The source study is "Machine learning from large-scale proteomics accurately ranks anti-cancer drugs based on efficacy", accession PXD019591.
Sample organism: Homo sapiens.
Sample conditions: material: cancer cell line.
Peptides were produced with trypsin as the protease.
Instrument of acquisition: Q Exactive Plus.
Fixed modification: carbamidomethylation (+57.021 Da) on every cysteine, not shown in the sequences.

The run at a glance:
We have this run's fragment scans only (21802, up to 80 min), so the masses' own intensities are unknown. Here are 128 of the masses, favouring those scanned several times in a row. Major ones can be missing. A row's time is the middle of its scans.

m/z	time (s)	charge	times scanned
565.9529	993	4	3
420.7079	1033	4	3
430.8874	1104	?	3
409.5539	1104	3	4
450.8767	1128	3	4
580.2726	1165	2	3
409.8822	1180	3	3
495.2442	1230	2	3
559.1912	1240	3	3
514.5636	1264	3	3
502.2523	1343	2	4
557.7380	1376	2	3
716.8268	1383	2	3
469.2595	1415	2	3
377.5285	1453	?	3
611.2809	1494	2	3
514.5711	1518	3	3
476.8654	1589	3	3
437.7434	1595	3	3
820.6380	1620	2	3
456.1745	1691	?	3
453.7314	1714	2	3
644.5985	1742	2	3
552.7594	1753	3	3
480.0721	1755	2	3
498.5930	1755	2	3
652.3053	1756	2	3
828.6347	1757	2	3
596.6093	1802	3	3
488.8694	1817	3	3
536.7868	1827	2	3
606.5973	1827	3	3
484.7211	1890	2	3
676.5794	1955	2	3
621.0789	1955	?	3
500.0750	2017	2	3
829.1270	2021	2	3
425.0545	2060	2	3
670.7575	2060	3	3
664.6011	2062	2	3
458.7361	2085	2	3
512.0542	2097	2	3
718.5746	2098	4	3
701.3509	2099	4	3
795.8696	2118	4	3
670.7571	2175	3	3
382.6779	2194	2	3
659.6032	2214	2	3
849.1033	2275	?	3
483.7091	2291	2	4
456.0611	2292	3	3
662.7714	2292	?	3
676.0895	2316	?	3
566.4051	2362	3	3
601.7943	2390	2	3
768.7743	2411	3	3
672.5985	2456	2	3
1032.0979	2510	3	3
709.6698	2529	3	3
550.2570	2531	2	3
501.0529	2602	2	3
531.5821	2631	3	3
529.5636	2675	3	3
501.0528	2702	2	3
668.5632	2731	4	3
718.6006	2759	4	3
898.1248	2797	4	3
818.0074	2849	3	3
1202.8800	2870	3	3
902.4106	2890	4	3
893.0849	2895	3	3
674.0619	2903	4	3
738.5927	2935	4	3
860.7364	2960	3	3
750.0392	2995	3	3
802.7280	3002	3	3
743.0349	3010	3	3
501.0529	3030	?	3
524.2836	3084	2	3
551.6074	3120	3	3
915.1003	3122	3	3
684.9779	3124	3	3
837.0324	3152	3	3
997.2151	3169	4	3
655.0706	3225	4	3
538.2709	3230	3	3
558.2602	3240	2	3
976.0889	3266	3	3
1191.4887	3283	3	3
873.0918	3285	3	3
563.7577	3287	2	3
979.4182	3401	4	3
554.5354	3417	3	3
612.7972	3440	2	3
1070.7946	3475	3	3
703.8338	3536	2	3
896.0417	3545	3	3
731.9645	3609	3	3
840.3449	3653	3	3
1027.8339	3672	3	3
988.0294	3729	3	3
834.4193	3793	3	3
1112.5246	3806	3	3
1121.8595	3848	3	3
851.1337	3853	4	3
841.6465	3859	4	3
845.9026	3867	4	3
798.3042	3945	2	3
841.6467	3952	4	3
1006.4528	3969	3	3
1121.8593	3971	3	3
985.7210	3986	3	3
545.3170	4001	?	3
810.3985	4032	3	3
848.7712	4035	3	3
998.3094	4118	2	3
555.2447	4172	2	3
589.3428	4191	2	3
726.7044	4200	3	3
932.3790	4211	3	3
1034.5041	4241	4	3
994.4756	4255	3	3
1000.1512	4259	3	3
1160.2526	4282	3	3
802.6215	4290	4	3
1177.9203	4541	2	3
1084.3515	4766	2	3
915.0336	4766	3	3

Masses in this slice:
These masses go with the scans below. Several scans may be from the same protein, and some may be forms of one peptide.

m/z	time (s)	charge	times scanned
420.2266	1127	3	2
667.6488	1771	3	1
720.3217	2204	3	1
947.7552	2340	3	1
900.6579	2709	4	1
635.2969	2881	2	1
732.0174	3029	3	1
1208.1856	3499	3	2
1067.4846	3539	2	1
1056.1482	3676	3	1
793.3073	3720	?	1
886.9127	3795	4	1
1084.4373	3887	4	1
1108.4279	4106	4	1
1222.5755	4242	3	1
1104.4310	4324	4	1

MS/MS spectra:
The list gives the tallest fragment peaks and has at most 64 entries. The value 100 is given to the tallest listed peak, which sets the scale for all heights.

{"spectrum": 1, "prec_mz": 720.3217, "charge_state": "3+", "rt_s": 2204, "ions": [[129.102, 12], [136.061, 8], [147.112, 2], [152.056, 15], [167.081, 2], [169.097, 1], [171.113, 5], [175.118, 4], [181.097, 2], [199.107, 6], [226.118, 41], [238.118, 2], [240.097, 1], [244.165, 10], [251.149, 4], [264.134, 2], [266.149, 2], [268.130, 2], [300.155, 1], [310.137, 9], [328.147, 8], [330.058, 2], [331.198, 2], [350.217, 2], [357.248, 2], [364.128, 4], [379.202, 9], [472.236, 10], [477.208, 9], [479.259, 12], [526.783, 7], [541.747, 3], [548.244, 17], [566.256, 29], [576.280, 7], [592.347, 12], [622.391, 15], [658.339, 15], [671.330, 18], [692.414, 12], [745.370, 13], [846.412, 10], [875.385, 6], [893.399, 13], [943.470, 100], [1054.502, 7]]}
First choice: EGAAS[+79.9663]PAPETPQPTSPETSPK
Posterior probability: 0.70
Lower-ranked matches: EGAASPAPET[+79.9663]PQPTSPETSPK (0.15)
The site of the modification is ambiguous.
Protein: Coiled-coil domain-containing protein 9 (CCDC9, Q9Y3X0)
Fragment annotation, assuming the first: 129.102 (y(1)-H2O); 147.112 (y(1)); 169.097 (int(PA)); 171.113 (int(TP-CO)); 181.097 (int(TP-H2O)); 199.107 (int(TP)); 226.118 (int(PQ)); 240.097 (b(3)-H2O); 244.165 (y(2)); 266.149 (int(PAP)); 310.137 (int(PET-H2O)); 328.147 (int(PET)); 331.198 (y(3)); 472.236 (y(9) 2+); 566.256 (b(7)-H3PO4); 576.280 (y(11)-NH3 2+); 658.339 (y(6)); 745.370 (y(7)); 846.412 (y(8)); 893.399 (b(10)-H3PO4); 943.470 (y(9)); 1054.502 (y(10)-NH3)

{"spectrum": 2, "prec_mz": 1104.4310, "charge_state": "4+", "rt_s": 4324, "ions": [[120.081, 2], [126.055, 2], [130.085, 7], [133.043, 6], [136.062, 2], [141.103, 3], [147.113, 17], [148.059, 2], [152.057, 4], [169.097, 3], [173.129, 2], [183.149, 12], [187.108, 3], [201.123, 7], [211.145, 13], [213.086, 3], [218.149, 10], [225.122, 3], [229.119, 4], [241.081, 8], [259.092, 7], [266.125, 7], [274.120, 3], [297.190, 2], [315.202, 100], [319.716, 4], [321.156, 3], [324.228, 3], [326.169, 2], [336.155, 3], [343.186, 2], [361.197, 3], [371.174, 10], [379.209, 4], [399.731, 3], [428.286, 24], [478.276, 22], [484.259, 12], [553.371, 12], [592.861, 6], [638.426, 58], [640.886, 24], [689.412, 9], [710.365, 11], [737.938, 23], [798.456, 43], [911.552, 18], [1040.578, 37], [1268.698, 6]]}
First choice: HQIVTMS[+79.9663]NDVS[+79.9663]EEES[+79.9663]EEEEEDSDEEEVELCPILPAK
Posterior probability: 0.20
Lower-ranked matches: HQIVTMS[+79.9663]NDVS[+79.9663]EEESEEEEEDS[+79.9663]DEEEVELCPILPAK (0.20); HQIVTMS[+79.9663]NDVSEEES[+79.9663]EEEEEDS[+79.9663]DEEEVELCPILPAK (0.20); HQIVTMSNDVS[+79.9663]EEES[+79.9663]EEEEEDS[+79.9663]DEEEVELCPILPAK (0.15); anything else (0.25)
The site of the modification is ambiguous.
Protein: Nucleoplasmin-3 (NPM3, O75607), if the peptide is right
Fragment annotation, assuming the first: 130.085 (y(1)-NH3); 133.043 (imm. C(cam)); 141.103 (int(PA-CO)); 147.113 (y(1)); 169.097 (int(PA)); 183.149 (int(PI-CO)); 201.123 (y(2)-NH3); 211.145 (int(PI)); 218.149 (y(2)); 229.119 (int(EV)); 241.081 (int(EE-H2O)); 259.092 (int(EE)); 266.125 (b(2)); 274.120 (int(LC)); 297.190 (y(3)-H2O); 315.202 (y(3)); 319.716 (y(6) 2+); 324.228 (int(PIL)); 361.197 (b(3)-H2O); 371.174 (int(LCP)); 379.209 (b(3)); 399.731 (y(7) 2+); 428.286 (y(4)); 478.276 (b(4)); 484.259 (int(LCPI)); 638.426 (y(6)); 710.365 (b(6)); 798.456 (y(7)); 1040.578 (y(9)); 1268.698 (y(11))

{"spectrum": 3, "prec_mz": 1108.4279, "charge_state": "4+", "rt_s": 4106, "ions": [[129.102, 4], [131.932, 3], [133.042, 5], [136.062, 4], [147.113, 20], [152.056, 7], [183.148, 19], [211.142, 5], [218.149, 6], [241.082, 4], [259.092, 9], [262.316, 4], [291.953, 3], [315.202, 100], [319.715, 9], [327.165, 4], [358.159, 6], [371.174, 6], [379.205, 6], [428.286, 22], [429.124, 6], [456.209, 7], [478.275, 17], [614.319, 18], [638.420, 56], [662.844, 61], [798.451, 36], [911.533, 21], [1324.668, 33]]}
First choice: HQIVTM[+15.9949]S[+79.9663]NDVS[+79.9663]EEES[+79.9663]EEEEEDSDEEEVELCPILPAK
Posterior probability: 0.15
Lower-ranked matches: HQIVTM[+15.9949]S[+79.9663]NDVS[+79.9663]EEESEEEEEDS[+79.9663]DEEEVELCPILPAK (0.15); HQIVTM[+15.9949]S[+79.9663]NDVSEEES[+79.9663]EEEEEDS[+79.9663]DEEEVELCPILPAK (0.15); HQIVTM[+15.9949]SNDVS[+79.9663]EEES[+79.9663]EEEEEDS[+79.9663]DEEEVELCPILPAK (0.10); anything else (0.45)
The site of the modification is ambiguous.
Protein: Nucleoplasmin-3 (NPM3, O75607), if the peptide is right
Fragment annotation, assuming the first: 129.102 (y(1)-H2O); 133.042 (imm. C(cam)); 147.113 (y(1)); 183.148 (int(PI-CO)); 211.142 (int(PI)); 218.149 (y(2)); 241.082 (int(EE-H2O)); 259.092 (int(EE)); 315.202 (y(3)); 319.715 (y(6) 2+); 358.159 (int(EEV)); 371.174 (int(LCP)); 379.205 (b(3)); 428.286 (y(4)); 478.275 (b(4)); 638.420 (y(6)); 798.451 (y(7)); 911.533 (y(8))

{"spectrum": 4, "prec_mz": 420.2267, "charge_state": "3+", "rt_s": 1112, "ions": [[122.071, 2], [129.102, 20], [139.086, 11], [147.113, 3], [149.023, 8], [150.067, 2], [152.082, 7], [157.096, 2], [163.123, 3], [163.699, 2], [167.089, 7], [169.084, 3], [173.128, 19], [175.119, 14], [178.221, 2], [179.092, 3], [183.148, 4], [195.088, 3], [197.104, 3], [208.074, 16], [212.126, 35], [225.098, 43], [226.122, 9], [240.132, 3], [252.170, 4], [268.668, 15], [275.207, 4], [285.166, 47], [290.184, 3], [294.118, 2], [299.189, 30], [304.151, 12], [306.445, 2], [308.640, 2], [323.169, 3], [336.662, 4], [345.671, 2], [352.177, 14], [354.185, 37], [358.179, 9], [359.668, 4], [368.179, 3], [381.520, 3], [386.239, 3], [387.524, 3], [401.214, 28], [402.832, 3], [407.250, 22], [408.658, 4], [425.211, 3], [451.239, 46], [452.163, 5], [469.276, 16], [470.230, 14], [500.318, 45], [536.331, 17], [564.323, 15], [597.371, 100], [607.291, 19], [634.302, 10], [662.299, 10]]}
First choice: RQS[+79.9663]PLPPQKK
Posterior probability: 0.99
Lower-ranked matches: none close
Protein: Protein SET (SET, Q01105)
Fragment annotation: 129.102 (y(1)-H2O); 147.113 (y(1)); 226.122 (b(4)-H3PO4 2+); 275.207 (y(2)); 285.166 (b(2)); 299.189 (y(5) 2+); 323.169 (int(PPQ)); 354.185 (b(3)-H3PO4); 386.239 (y(3)-NH3); 451.239 (b(4)-H3PO4); 452.163 (b(3)); 500.318 (y(4)); 564.323 (b(5)-H3PO4); 597.371 (y(5)); 634.302 (a(5)); 662.299 (b(5))

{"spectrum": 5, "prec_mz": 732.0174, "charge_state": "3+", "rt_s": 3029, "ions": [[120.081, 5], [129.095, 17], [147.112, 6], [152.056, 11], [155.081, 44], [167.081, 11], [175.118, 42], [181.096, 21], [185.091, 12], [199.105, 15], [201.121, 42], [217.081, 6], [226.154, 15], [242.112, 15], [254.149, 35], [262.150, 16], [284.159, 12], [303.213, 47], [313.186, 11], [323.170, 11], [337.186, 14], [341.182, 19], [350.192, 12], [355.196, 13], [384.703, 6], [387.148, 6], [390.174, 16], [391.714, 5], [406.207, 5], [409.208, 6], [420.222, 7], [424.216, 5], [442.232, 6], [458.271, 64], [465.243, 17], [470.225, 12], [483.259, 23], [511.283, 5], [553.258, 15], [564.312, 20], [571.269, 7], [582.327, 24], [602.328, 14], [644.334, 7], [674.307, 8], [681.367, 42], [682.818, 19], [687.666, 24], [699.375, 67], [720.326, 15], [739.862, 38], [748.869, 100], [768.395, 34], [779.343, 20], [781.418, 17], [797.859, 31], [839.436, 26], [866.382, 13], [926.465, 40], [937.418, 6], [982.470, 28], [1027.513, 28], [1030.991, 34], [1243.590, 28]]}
First choice: GAASTLVPGVSETSAS[+79.9663]PGSPSVR
Posterior probability: 0.70
Lower-ranked matches: GAASTLVPGVSETSASPGS[+79.9663]PSVR (0.15)
The site of the modification is ambiguous.
Protein: Helicase SRCAP (SRCAP, Q6ZRS2)
Fragment annotation, assuming the first: 155.081 (int(PG)); 167.081 (int(SP-H2O)); 175.118 (y(1)); 185.091 (int(SP)); 217.081 (int(SE)); 242.112 (int(PGS)); 254.149 (int(VPG)); 284.159 (int(PSV)); 341.182 (y(7)-H2O 2+); 350.192 (y(7) 2+); 384.703 (y(8)-H3PO4 2+); 420.222 (y(9)-H3PO4 2+); 458.271 (y(4)); 470.225 (int(PGVSE)); 483.259 (b(6)-H2O); 571.269 (int(PGVSET)); 582.327 (b(7)-H2O); 602.328 (y(6)); 681.367 (y(7)-H2O); 699.375 (y(7)); 748.869 (y(16)-H3PO4 2+); 768.395 (y(8)-H3PO4); 797.859 (y(16) 2+); 839.436 (y(9)-H3PO4); 866.382 (y(8)); 926.465 (y(10)-H3PO4); 937.418 (y(9)); 1027.513 (y(11)-H3PO4); 1243.590 (y(13)-H3PO4)

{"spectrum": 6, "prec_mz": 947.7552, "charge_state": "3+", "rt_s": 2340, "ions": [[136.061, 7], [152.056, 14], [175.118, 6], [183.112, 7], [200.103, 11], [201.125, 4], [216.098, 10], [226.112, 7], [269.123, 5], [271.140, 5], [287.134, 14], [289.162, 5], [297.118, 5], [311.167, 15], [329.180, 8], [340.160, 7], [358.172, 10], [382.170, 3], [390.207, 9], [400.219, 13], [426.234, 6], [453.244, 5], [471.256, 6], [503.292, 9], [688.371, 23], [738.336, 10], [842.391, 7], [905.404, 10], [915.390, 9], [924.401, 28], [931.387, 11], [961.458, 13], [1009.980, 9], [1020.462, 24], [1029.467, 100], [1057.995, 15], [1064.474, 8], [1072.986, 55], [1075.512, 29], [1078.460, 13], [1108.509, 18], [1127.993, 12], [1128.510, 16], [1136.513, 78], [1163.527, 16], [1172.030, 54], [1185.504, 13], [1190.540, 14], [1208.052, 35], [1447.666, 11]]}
First choice: LSQAAGASPLS[+79.9663]ESDKEDNGSEGQLTNR
Posterior probability: 0.55
Lower-ranked matches: LSQAAGASPLSES[+79.9663]DKEDNGSEGQLTNR (0.40)
The site of the modification is ambiguous.
Protein: Kinesin-like protein KIF26B (KIF26B, Q2KJY2)
Fragment annotation, assuming the first: 175.118 (y(1)); 183.112 (b(2)-H2O); 200.103 (int(QA)); 201.125 (b(2)); 216.098 (int(SQ)); 269.123 (int(SQA-H2O)); 271.140 (int(QAA)); 287.134 (int(SQA)); 289.162 (y(2)); 311.167 (b(3)-H2O); 329.180 (b(3)); 358.172 (int(SQAA)); 390.207 (y(3)); 400.219 (b(4)); 453.244 (b(5)-H2O); 471.256 (b(5)); 503.292 (y(4)); 688.371 (y(6)); 924.401 (y(17)-H3PO4 2+); 961.458 (y(9)); 1029.467 (y(19)-H3PO4 2+); 1072.986 (y(20)-H3PO4 2+); 1075.512 (y(10)); 1078.460 (y(19) 2+); 1108.509 (y(21)-H3PO4 2+); 1190.540 (y(11)); 1208.052 (y(24)-H3PO4 2+); 1447.666 (y(13))

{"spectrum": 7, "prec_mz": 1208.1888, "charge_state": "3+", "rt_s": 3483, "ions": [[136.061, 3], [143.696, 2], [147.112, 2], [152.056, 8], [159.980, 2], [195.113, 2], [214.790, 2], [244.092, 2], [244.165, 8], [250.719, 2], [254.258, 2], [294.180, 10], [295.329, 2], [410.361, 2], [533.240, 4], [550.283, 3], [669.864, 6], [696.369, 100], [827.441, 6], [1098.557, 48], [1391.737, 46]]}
First choice: unassigned

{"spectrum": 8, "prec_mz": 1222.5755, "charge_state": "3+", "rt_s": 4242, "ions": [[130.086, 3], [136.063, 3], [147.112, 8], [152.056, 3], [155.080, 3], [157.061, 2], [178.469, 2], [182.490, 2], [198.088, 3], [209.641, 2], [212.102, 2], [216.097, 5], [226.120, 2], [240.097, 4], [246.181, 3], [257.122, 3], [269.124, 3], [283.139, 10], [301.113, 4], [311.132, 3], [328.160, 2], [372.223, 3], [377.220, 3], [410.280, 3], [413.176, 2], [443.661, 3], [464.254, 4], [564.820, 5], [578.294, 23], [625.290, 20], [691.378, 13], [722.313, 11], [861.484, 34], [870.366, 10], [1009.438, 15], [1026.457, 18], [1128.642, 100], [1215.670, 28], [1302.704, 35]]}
First choice: SGSS[+79.9663]PNLNMGVGGPGQVMASQAQQSSPGLGLINSMVK
Posterior probability: 0.65
Lower-ranked matches: SGS[+79.9663]SPNLNMGVGGPGQVMASQAQQSSPGLGLINSMVK (0.15); S[+79.9663]GSSPNLNMGVGGPGQVMASQAQQSSPGLGLINSMVK (0.10)
The site of the modification is ambiguous.
Protein: Histone acetyltransferase p300 (EP300, Q09472)
Fragment annotation, assuming the first: 130.086 (y(1)-NH3); 147.112 (y(1)); 155.080 (int(GP)); 198.088 (int(SQ-H2O)); 212.102 (int(PN)); 216.097 (int(SQ)); 246.181 (y(2)); 257.122 (int(QQ)); 269.124 (int(GGPG)); 283.139 (int(PGQ)); 301.113 (b(4)-H3PO4); 328.160 (int(QAQ)); 377.220 (y(3)); 464.254 (y(4)); 564.820 (y(11) 2+); 578.294 (y(5)); 625.290 (b(7)-H3PO4); 691.378 (y(6)); 861.484 (y(8)); 1026.457 (b(11)-H3PO4); 1128.642 (y(11)); 1215.670 (y(12)); 1302.704 (y(13))

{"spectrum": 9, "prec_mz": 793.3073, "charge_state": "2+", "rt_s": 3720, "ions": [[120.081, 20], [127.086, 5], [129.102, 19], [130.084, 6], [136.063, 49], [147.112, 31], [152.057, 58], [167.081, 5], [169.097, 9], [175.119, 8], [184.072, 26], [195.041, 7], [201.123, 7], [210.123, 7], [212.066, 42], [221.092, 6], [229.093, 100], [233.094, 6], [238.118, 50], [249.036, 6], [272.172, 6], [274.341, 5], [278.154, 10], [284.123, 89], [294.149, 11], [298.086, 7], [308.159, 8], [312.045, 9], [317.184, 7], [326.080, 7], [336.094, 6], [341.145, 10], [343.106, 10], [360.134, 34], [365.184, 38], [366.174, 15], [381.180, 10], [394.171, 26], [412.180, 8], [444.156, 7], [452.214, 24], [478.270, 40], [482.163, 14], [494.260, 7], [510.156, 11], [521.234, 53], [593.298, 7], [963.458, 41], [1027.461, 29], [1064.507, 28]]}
First choice: NNMTAS[+79.9663]M[+15.9949]FDLSMK
Posterior probability: 0.95
Lower-ranked matches: none close
Protein: Rab11 family-interacting protein 1 (RAB11FIP1, Q6WKZ4) (or a close relative)
Fragment annotation: 120.081 (imm. F); 129.102 (y(1)-H2O); 130.084 (y(1)-NH3); 147.112 (y(1)); 212.066 (b(2)-NH3); 229.093 (b(2)); 278.154 (y(2)); 343.106 (b(3)-NH3); 360.134 (b(3)); 365.184 (y(3)); 444.156 (b(4)-NH3); 478.270 (y(4)); 593.298 (y(5)); 1027.461 (y(9)-H3PO4)

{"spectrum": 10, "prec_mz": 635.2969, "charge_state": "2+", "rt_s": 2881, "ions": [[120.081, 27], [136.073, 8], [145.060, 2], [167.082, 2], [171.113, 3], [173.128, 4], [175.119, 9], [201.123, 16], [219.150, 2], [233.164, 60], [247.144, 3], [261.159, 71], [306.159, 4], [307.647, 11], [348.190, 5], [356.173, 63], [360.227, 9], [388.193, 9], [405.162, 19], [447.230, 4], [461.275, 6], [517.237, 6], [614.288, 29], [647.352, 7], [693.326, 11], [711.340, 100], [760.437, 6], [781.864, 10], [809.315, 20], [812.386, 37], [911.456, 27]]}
First choice: LFVTPPEGSS[+79.9663]R
Posterior probability: 0.50
Lower-ranked matches: LFVTPPEGS[+79.9663]SR (0.45)
The site of the modification is ambiguous.
Protein: Ensconsin (MAP7, Q14244)
Fragment annotation, assuming the first: 120.081 (imm. F); 145.060 (int(GS)); 173.128 (int(VT-CO)); 175.119 (y(1)); 201.123 (int(VT)); 219.150 (int(FV-CO)); 233.164 (a(2)); 247.144 (int(FV)); 261.159 (b(2)); 307.647 (y(6)-H3PO4 2+); 348.190 (int(FVT)); 356.173 (y(7)-H3PO4 2+); 360.227 (b(3)); 388.193 (y(4)-H3PO4); 405.162 (y(7) 2+); 461.275 (b(4)); 517.237 (y(5)-H3PO4); 614.288 (y(6)-H3PO4); 711.340 (y(7)-H3PO4); 809.315 (y(7)); 812.386 (y(8)-H3PO4); 911.456 (y(9)-H3PO4)

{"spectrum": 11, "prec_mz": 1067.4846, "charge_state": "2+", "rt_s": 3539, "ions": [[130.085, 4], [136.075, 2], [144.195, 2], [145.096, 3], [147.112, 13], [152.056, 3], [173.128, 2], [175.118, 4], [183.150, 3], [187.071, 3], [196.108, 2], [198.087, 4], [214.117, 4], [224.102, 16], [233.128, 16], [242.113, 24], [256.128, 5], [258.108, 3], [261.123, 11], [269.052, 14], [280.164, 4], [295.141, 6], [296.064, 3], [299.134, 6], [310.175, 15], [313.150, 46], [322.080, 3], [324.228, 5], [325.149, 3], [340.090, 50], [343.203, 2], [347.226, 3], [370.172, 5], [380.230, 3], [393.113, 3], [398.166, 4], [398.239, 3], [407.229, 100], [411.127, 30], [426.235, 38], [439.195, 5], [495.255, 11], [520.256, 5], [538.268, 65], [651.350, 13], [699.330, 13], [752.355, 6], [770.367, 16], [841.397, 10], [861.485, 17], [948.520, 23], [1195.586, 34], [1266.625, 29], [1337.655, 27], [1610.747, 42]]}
First choice: S[+79.9663]TAALSGEAASCSPIIMPYK
Posterior probability: 0.55
Lower-ranked matches: ST[+79.9663]AALSGEAASCSPIIMPYK (0.45)
The site of the modification is ambiguous.
Protein: Ensconsin (MAP7, Q14244)
Fragment annotation, assuming the first: 130.085 (y(1)-NH3); 136.075 (imm. Y); 147.112 (y(1)); 187.071 (int(GE)); 233.128 (int(PY-CO)); 242.113 (b(3)-H3PO4); 258.108 (int(GEA)); 261.123 (int(PY)); 269.052 (b(2)); 310.175 (y(2)); 313.150 (b(4)-H3PO4); 322.080 (b(3)-H2O); 324.228 (int(PII)); 340.090 (b(3)); 393.113 (b(4)-H2O); 407.229 (y(3)); 411.127 (b(4)); 426.235 (b(5)-H3PO4); 520.256 (y(4)-H2O); 538.268 (y(4)); 651.350 (y(5)); 699.330 (b(8)-H3PO4); 770.367 (b(9)-H3PO4); 841.397 (b(10)-H3PO4); 861.485 (y(7)); 948.520 (y(8)); 1195.586 (y(10)); 1266.625 (y(11)); 1337.655 (y(12)); 1610.747 (y(15))

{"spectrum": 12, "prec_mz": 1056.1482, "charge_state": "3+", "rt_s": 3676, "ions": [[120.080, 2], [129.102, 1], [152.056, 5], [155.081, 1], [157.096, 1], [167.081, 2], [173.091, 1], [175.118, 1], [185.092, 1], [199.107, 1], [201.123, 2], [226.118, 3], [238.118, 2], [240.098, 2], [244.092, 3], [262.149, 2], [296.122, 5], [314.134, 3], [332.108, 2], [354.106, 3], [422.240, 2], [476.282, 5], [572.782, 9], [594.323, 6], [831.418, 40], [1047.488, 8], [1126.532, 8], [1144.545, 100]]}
First choice: ATT[+79.9663]PQLTDVSEDLDQQSLPSEPEETLSR
Posterior probability: 0.80
Lower-ranked matches: anything else (0.20)
Protein: Reticulophagy regulator 2 (RETREG2, Q8NC44), if the peptide is right
Fragment annotation: 155.081 (b(2)-H2O); 157.096 (int(PS-CO)); 167.081 (int(PS-H2O)); 173.091 (b(2)); 175.118 (y(1)); 185.092 (int(PS)); 201.123 (int(SL)); 226.118 (int(PQ)); 244.092 (int(DQ)); 262.149 (y(2)); 296.122 (int(PSE-H2O)); 314.134 (int(PSE)); 332.108 (int(SED)); 354.106 (b(3)); 476.282 (y(4)); 572.782 (y(10) 2+); 594.323 (b(6)-H3PO4); 831.418 (y(7)); 1047.488 (y(9)); 1126.532 (y(10)-H2O); 1144.545 (y(10))

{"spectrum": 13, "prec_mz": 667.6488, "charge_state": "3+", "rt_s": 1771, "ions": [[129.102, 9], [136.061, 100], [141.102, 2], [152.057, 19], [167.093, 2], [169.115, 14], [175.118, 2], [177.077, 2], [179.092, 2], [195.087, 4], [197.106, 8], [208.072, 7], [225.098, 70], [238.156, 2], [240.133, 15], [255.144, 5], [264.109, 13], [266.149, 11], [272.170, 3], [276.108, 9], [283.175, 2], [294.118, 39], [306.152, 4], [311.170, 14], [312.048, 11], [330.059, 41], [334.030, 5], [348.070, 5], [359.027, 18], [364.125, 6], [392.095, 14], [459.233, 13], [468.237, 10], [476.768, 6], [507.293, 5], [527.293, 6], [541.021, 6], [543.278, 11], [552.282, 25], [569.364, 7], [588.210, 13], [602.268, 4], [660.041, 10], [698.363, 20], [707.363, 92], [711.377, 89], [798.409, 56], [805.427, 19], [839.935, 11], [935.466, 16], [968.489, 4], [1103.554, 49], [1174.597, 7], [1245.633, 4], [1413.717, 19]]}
First choice: SHS[+79.9663]PVPAAAPAHSPSPASPR
Posterior probability: 0.99
Lower-ranked matches: none close
Protein: Kinesin-like protein KIF26B (KIF26B, Q2KJY2)
Fragment annotation: 175.118 (y(1)); 225.098 (b(2)); 240.133 (int(PAA)); 255.144 (y(2)-NH3); 272.170 (y(2)); 294.118 (b(3)-H3PO4); 311.170 (int(PAAA)); 364.125 (int(S[+79.9663]PV)); 392.095 (b(3)); 459.233 (y(9)-H2O 2+); 468.237 (y(9) 2+); 507.293 (int(PVPAAA)); 527.293 (y(5)); 543.278 (y(11)-H2O 2+); 552.282 (y(11) 2+); 602.268 (b(12) 2+); 698.363 (y(15)-H2O 2+); 707.363 (y(15) 2+); 711.377 (y(7)); 798.409 (y(8)); 805.427 (y(17) 2+); 839.935 (y(18)-H3PO4 2+); 935.466 (y(9)); 968.489 (b(11)-H3PO4); 1103.554 (y(11)); 1174.597 (y(12)); 1245.633 (y(13)); 1413.717 (y(15))

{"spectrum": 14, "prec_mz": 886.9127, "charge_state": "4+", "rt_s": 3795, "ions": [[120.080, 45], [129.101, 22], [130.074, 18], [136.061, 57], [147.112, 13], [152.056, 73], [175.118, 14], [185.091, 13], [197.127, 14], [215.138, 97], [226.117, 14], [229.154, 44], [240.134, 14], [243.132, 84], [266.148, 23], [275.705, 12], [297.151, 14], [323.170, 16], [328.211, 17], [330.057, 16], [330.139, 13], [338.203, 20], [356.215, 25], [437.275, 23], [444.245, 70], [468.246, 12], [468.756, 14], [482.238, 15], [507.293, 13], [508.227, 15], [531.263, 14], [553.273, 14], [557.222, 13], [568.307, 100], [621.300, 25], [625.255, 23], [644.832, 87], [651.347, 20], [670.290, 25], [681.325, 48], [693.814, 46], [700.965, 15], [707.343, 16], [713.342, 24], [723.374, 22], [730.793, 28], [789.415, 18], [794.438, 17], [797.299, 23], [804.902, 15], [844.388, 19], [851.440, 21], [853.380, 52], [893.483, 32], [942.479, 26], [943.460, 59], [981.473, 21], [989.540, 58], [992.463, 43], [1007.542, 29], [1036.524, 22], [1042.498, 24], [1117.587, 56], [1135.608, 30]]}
First choice: ELLVSQHTVQLVGGLS[+79.9663]PLSS[+79.9663]PSDTKAES[+79.9663]PAEK
Posterior probability: 0.55
Lower-ranked matches: ELLVSQHTVQLVGGLS[+79.9663]PLS[+79.9663]SPSDTKAES[+79.9663]PAEK (0.30); anything else (0.15)
The site of the modification is ambiguous.
Protein: Apoptotic chromatin condensation inducer in the nucleus (ACIN1, Q9UKV3)
Fragment annotation, assuming the first: 129.101 (y(1)-H2O); 147.112 (y(1)); 185.091 (int(PS)); 215.138 (a(2)); 243.132 (b(2)); 338.203 (b(3)-H2O); 356.215 (b(3)); 437.275 (b(4)-H2O); 444.245 (y(4)); 568.307 (b(10) 2+); 621.300 (y(12)-H3PO4 2+); 670.290 (y(12) 2+); 713.342 (y(7)-H3PO4); 789.415 (b(7)-H2O); 797.299 (y(14) 2+); 853.380 (y(16)-H3PO4 2+); 942.479 (y(9)-H3PO4); 989.540 (b(9)-H2O); 1007.542 (b(9)); 1117.587 (b(10)-H2O); 1135.608 (b(10))

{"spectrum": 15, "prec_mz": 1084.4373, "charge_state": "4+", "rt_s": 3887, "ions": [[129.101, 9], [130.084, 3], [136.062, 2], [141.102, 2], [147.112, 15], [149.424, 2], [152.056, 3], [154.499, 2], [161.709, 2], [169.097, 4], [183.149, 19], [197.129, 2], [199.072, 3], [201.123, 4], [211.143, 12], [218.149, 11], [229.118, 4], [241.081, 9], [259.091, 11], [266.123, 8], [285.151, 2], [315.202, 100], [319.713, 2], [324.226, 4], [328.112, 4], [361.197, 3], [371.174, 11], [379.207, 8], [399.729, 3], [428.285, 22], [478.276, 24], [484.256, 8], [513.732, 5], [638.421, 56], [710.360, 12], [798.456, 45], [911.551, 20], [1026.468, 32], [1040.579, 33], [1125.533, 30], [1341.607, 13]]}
First choice: HQIVTMSNDVSEEES[+79.9663]EEEEEDS[+79.9663]DEEEVELCPILPAK
Posterior probability: 0.75
Lower-ranked matches: HQIVTMSNDVS[+79.9663]EEES[+79.9663]EEEEEDSDEEEVELCPILPAK (0.05); HQIVTMSNDVS[+79.9663]EEESEEEEEDS[+79.9663]DEEEVELCPILPAK (0.05)
The site of the modification is ambiguous.
Protein: Nucleoplasmin-3 (NPM3, O75607)
Fragment annotation, assuming the first: 129.101 (y(1)-H2O); 130.084 (y(1)-NH3); 141.102 (int(PA-CO)); 147.112 (y(1)); 169.097 (int(PA)); 183.149 (int(PI-CO)); 201.123 (y(2)-NH3); 211.143 (int(PI)); 218.149 (y(2)); 229.118 (int(EV)); 241.081 (int(EE-H2O)); 259.091 (int(EE)); 266.123 (b(2)); 315.202 (y(3)); 319.713 (y(6) 2+); 324.226 (int(PIL)); 361.197 (b(3)-H2O); 371.174 (int(LCP)); 379.207 (b(3)); 399.729 (y(7) 2+); 428.285 (y(4)); 478.276 (b(4)); 484.256 (int(LCPI)); 513.732 (b(9) 2+); 638.421 (y(6)); 710.360 (b(6)); 798.456 (y(7)); 1026.468 (b(9)); 1040.579 (y(9)); 1125.533 (b(10)); 1341.607 (b(12))

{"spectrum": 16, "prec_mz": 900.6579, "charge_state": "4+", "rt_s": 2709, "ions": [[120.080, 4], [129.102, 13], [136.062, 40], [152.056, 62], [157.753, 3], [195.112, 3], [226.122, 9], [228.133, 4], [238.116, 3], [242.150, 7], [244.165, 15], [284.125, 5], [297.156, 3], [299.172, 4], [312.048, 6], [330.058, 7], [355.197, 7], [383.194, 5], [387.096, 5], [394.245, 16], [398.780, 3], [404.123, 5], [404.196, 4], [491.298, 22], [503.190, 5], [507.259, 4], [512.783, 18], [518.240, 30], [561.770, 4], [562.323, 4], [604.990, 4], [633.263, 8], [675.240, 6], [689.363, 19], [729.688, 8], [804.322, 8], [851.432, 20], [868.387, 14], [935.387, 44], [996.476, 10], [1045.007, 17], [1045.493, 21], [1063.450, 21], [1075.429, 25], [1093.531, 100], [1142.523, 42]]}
First choice: ETAVQCDVGDLQPPPAKPAS[+79.9663]PAQVQSSQDGGCPK
Posterior probability: 0.90
Lower-ranked matches: none close
Protein: RNA exonuclease 1 homolog (REXO1, Q8N1G1)
Fragment annotation: 129.102 (y(1)-H2O); 195.112 (int(PP)); 228.133 (int(VQ)); 242.150 (int(LQ)); 244.165 (y(2)); 284.125 (b(3)-H2O); 297.156 (int(PAQ)); 299.172 (int(AVQ)); 383.194 (b(4)-H2O); 394.245 (int(PPAK)); 404.123 (int(QCD)); 404.196 (y(3)); 491.298 (int(PPPAK)); 503.190 (int(VQCD)); 518.240 (y(5)); 633.263 (y(6)); 804.322 (b(7)); 935.387 (y(9)); 996.476 (y(20)-H3PO4 2+); 1045.007 (y(21)-H3PO4 2+); 1063.450 (y(10)); 1075.429 (b(10)); 1093.531 (y(22)-H3PO4 2+); 1142.523 (y(22) 2+)

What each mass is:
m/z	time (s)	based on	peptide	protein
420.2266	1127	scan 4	RQS[+79.9663]PLPPQKK	SET
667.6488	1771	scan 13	SHS[+79.9663]PVPAAAPAHSPSPASPR	KIF26B
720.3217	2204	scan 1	EGAAS[+79.9663]PAPETPQPTSPETSPK (site uncertain)	CCDC9
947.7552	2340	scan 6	LSQAAGASPLS[+79.9663]ESDKEDNGSEGQLTNR (site uncertain)	KIF26B
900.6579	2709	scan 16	ETAVQCDVGDLQPPPAKPAS[+79.9663]PAQVQSSQDGGCPK	REXO1
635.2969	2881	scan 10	LFVTPPEGSS[+79.9663]R (site uncertain)	MAP7
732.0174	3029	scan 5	GAASTLVPGVSETSAS[+79.9663]PGSPSVR (site uncertain)	SRCAP
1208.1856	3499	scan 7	no label	-
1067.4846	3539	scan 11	S[+79.9663]TAALSGEAASCSPIIMPYK (site uncertain)	MAP7
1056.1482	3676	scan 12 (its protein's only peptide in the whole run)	ATT[+79.9663]PQLTDVSEDLDQQSLPSEPEETLSR (uncertain)	RETREG2, if the peptide is right (rests on one peptide)
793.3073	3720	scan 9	NNMTAS[+79.9663]M[+15.9949]FDLSMK	RAB11FIP1 (or a close relative)
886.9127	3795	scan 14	ELLVSQHTVQLVGGLS[+79.9663]PLSS[+79.9663]PSDTKAES[+79.9663]PAEK (site uncertain)	ACIN1
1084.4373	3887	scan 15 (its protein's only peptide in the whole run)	HQIVTMSNDVSEEES[+79.9663]EEEEEDS[+79.9663]DEEEVELCPILPAK (site uncertain)	NPM3 (rests on one peptide)
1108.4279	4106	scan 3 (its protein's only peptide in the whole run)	HQIVTM[+15.9949]S[+79.9663]NDVS[+79.9663]EEES[+79.9663]EEEEEDSDEEEVELCPILPAK (only a guess)	NPM3, if the peptide is right (rests on one peptide)
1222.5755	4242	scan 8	SGSS[+79.9663]PNLNMGVGGPGQVMASQAQQSSPGLGLINSMVK (site uncertain)	EP300
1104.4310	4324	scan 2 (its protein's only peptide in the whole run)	HQIVTMS[+79.9663]NDVS[+79.9663]EEES[+79.9663]EEEEEDSDEEEVELCPILPAK (only a guess)	NPM3, if the peptide is right (rests on one peptide)

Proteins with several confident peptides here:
- Scans 6 and 13: 2 peptides of Kinesin-like protein KIF26B (KIF26B, Q2KJY2). These scans cover residues 965-991 and 1004-1023 of its 2108 residues.
- Scans 10 and 11: 2 peptides of Ensconsin (MAP7, Q14244). These scans cover residues 242-261 and 274-284 of its 749 residues.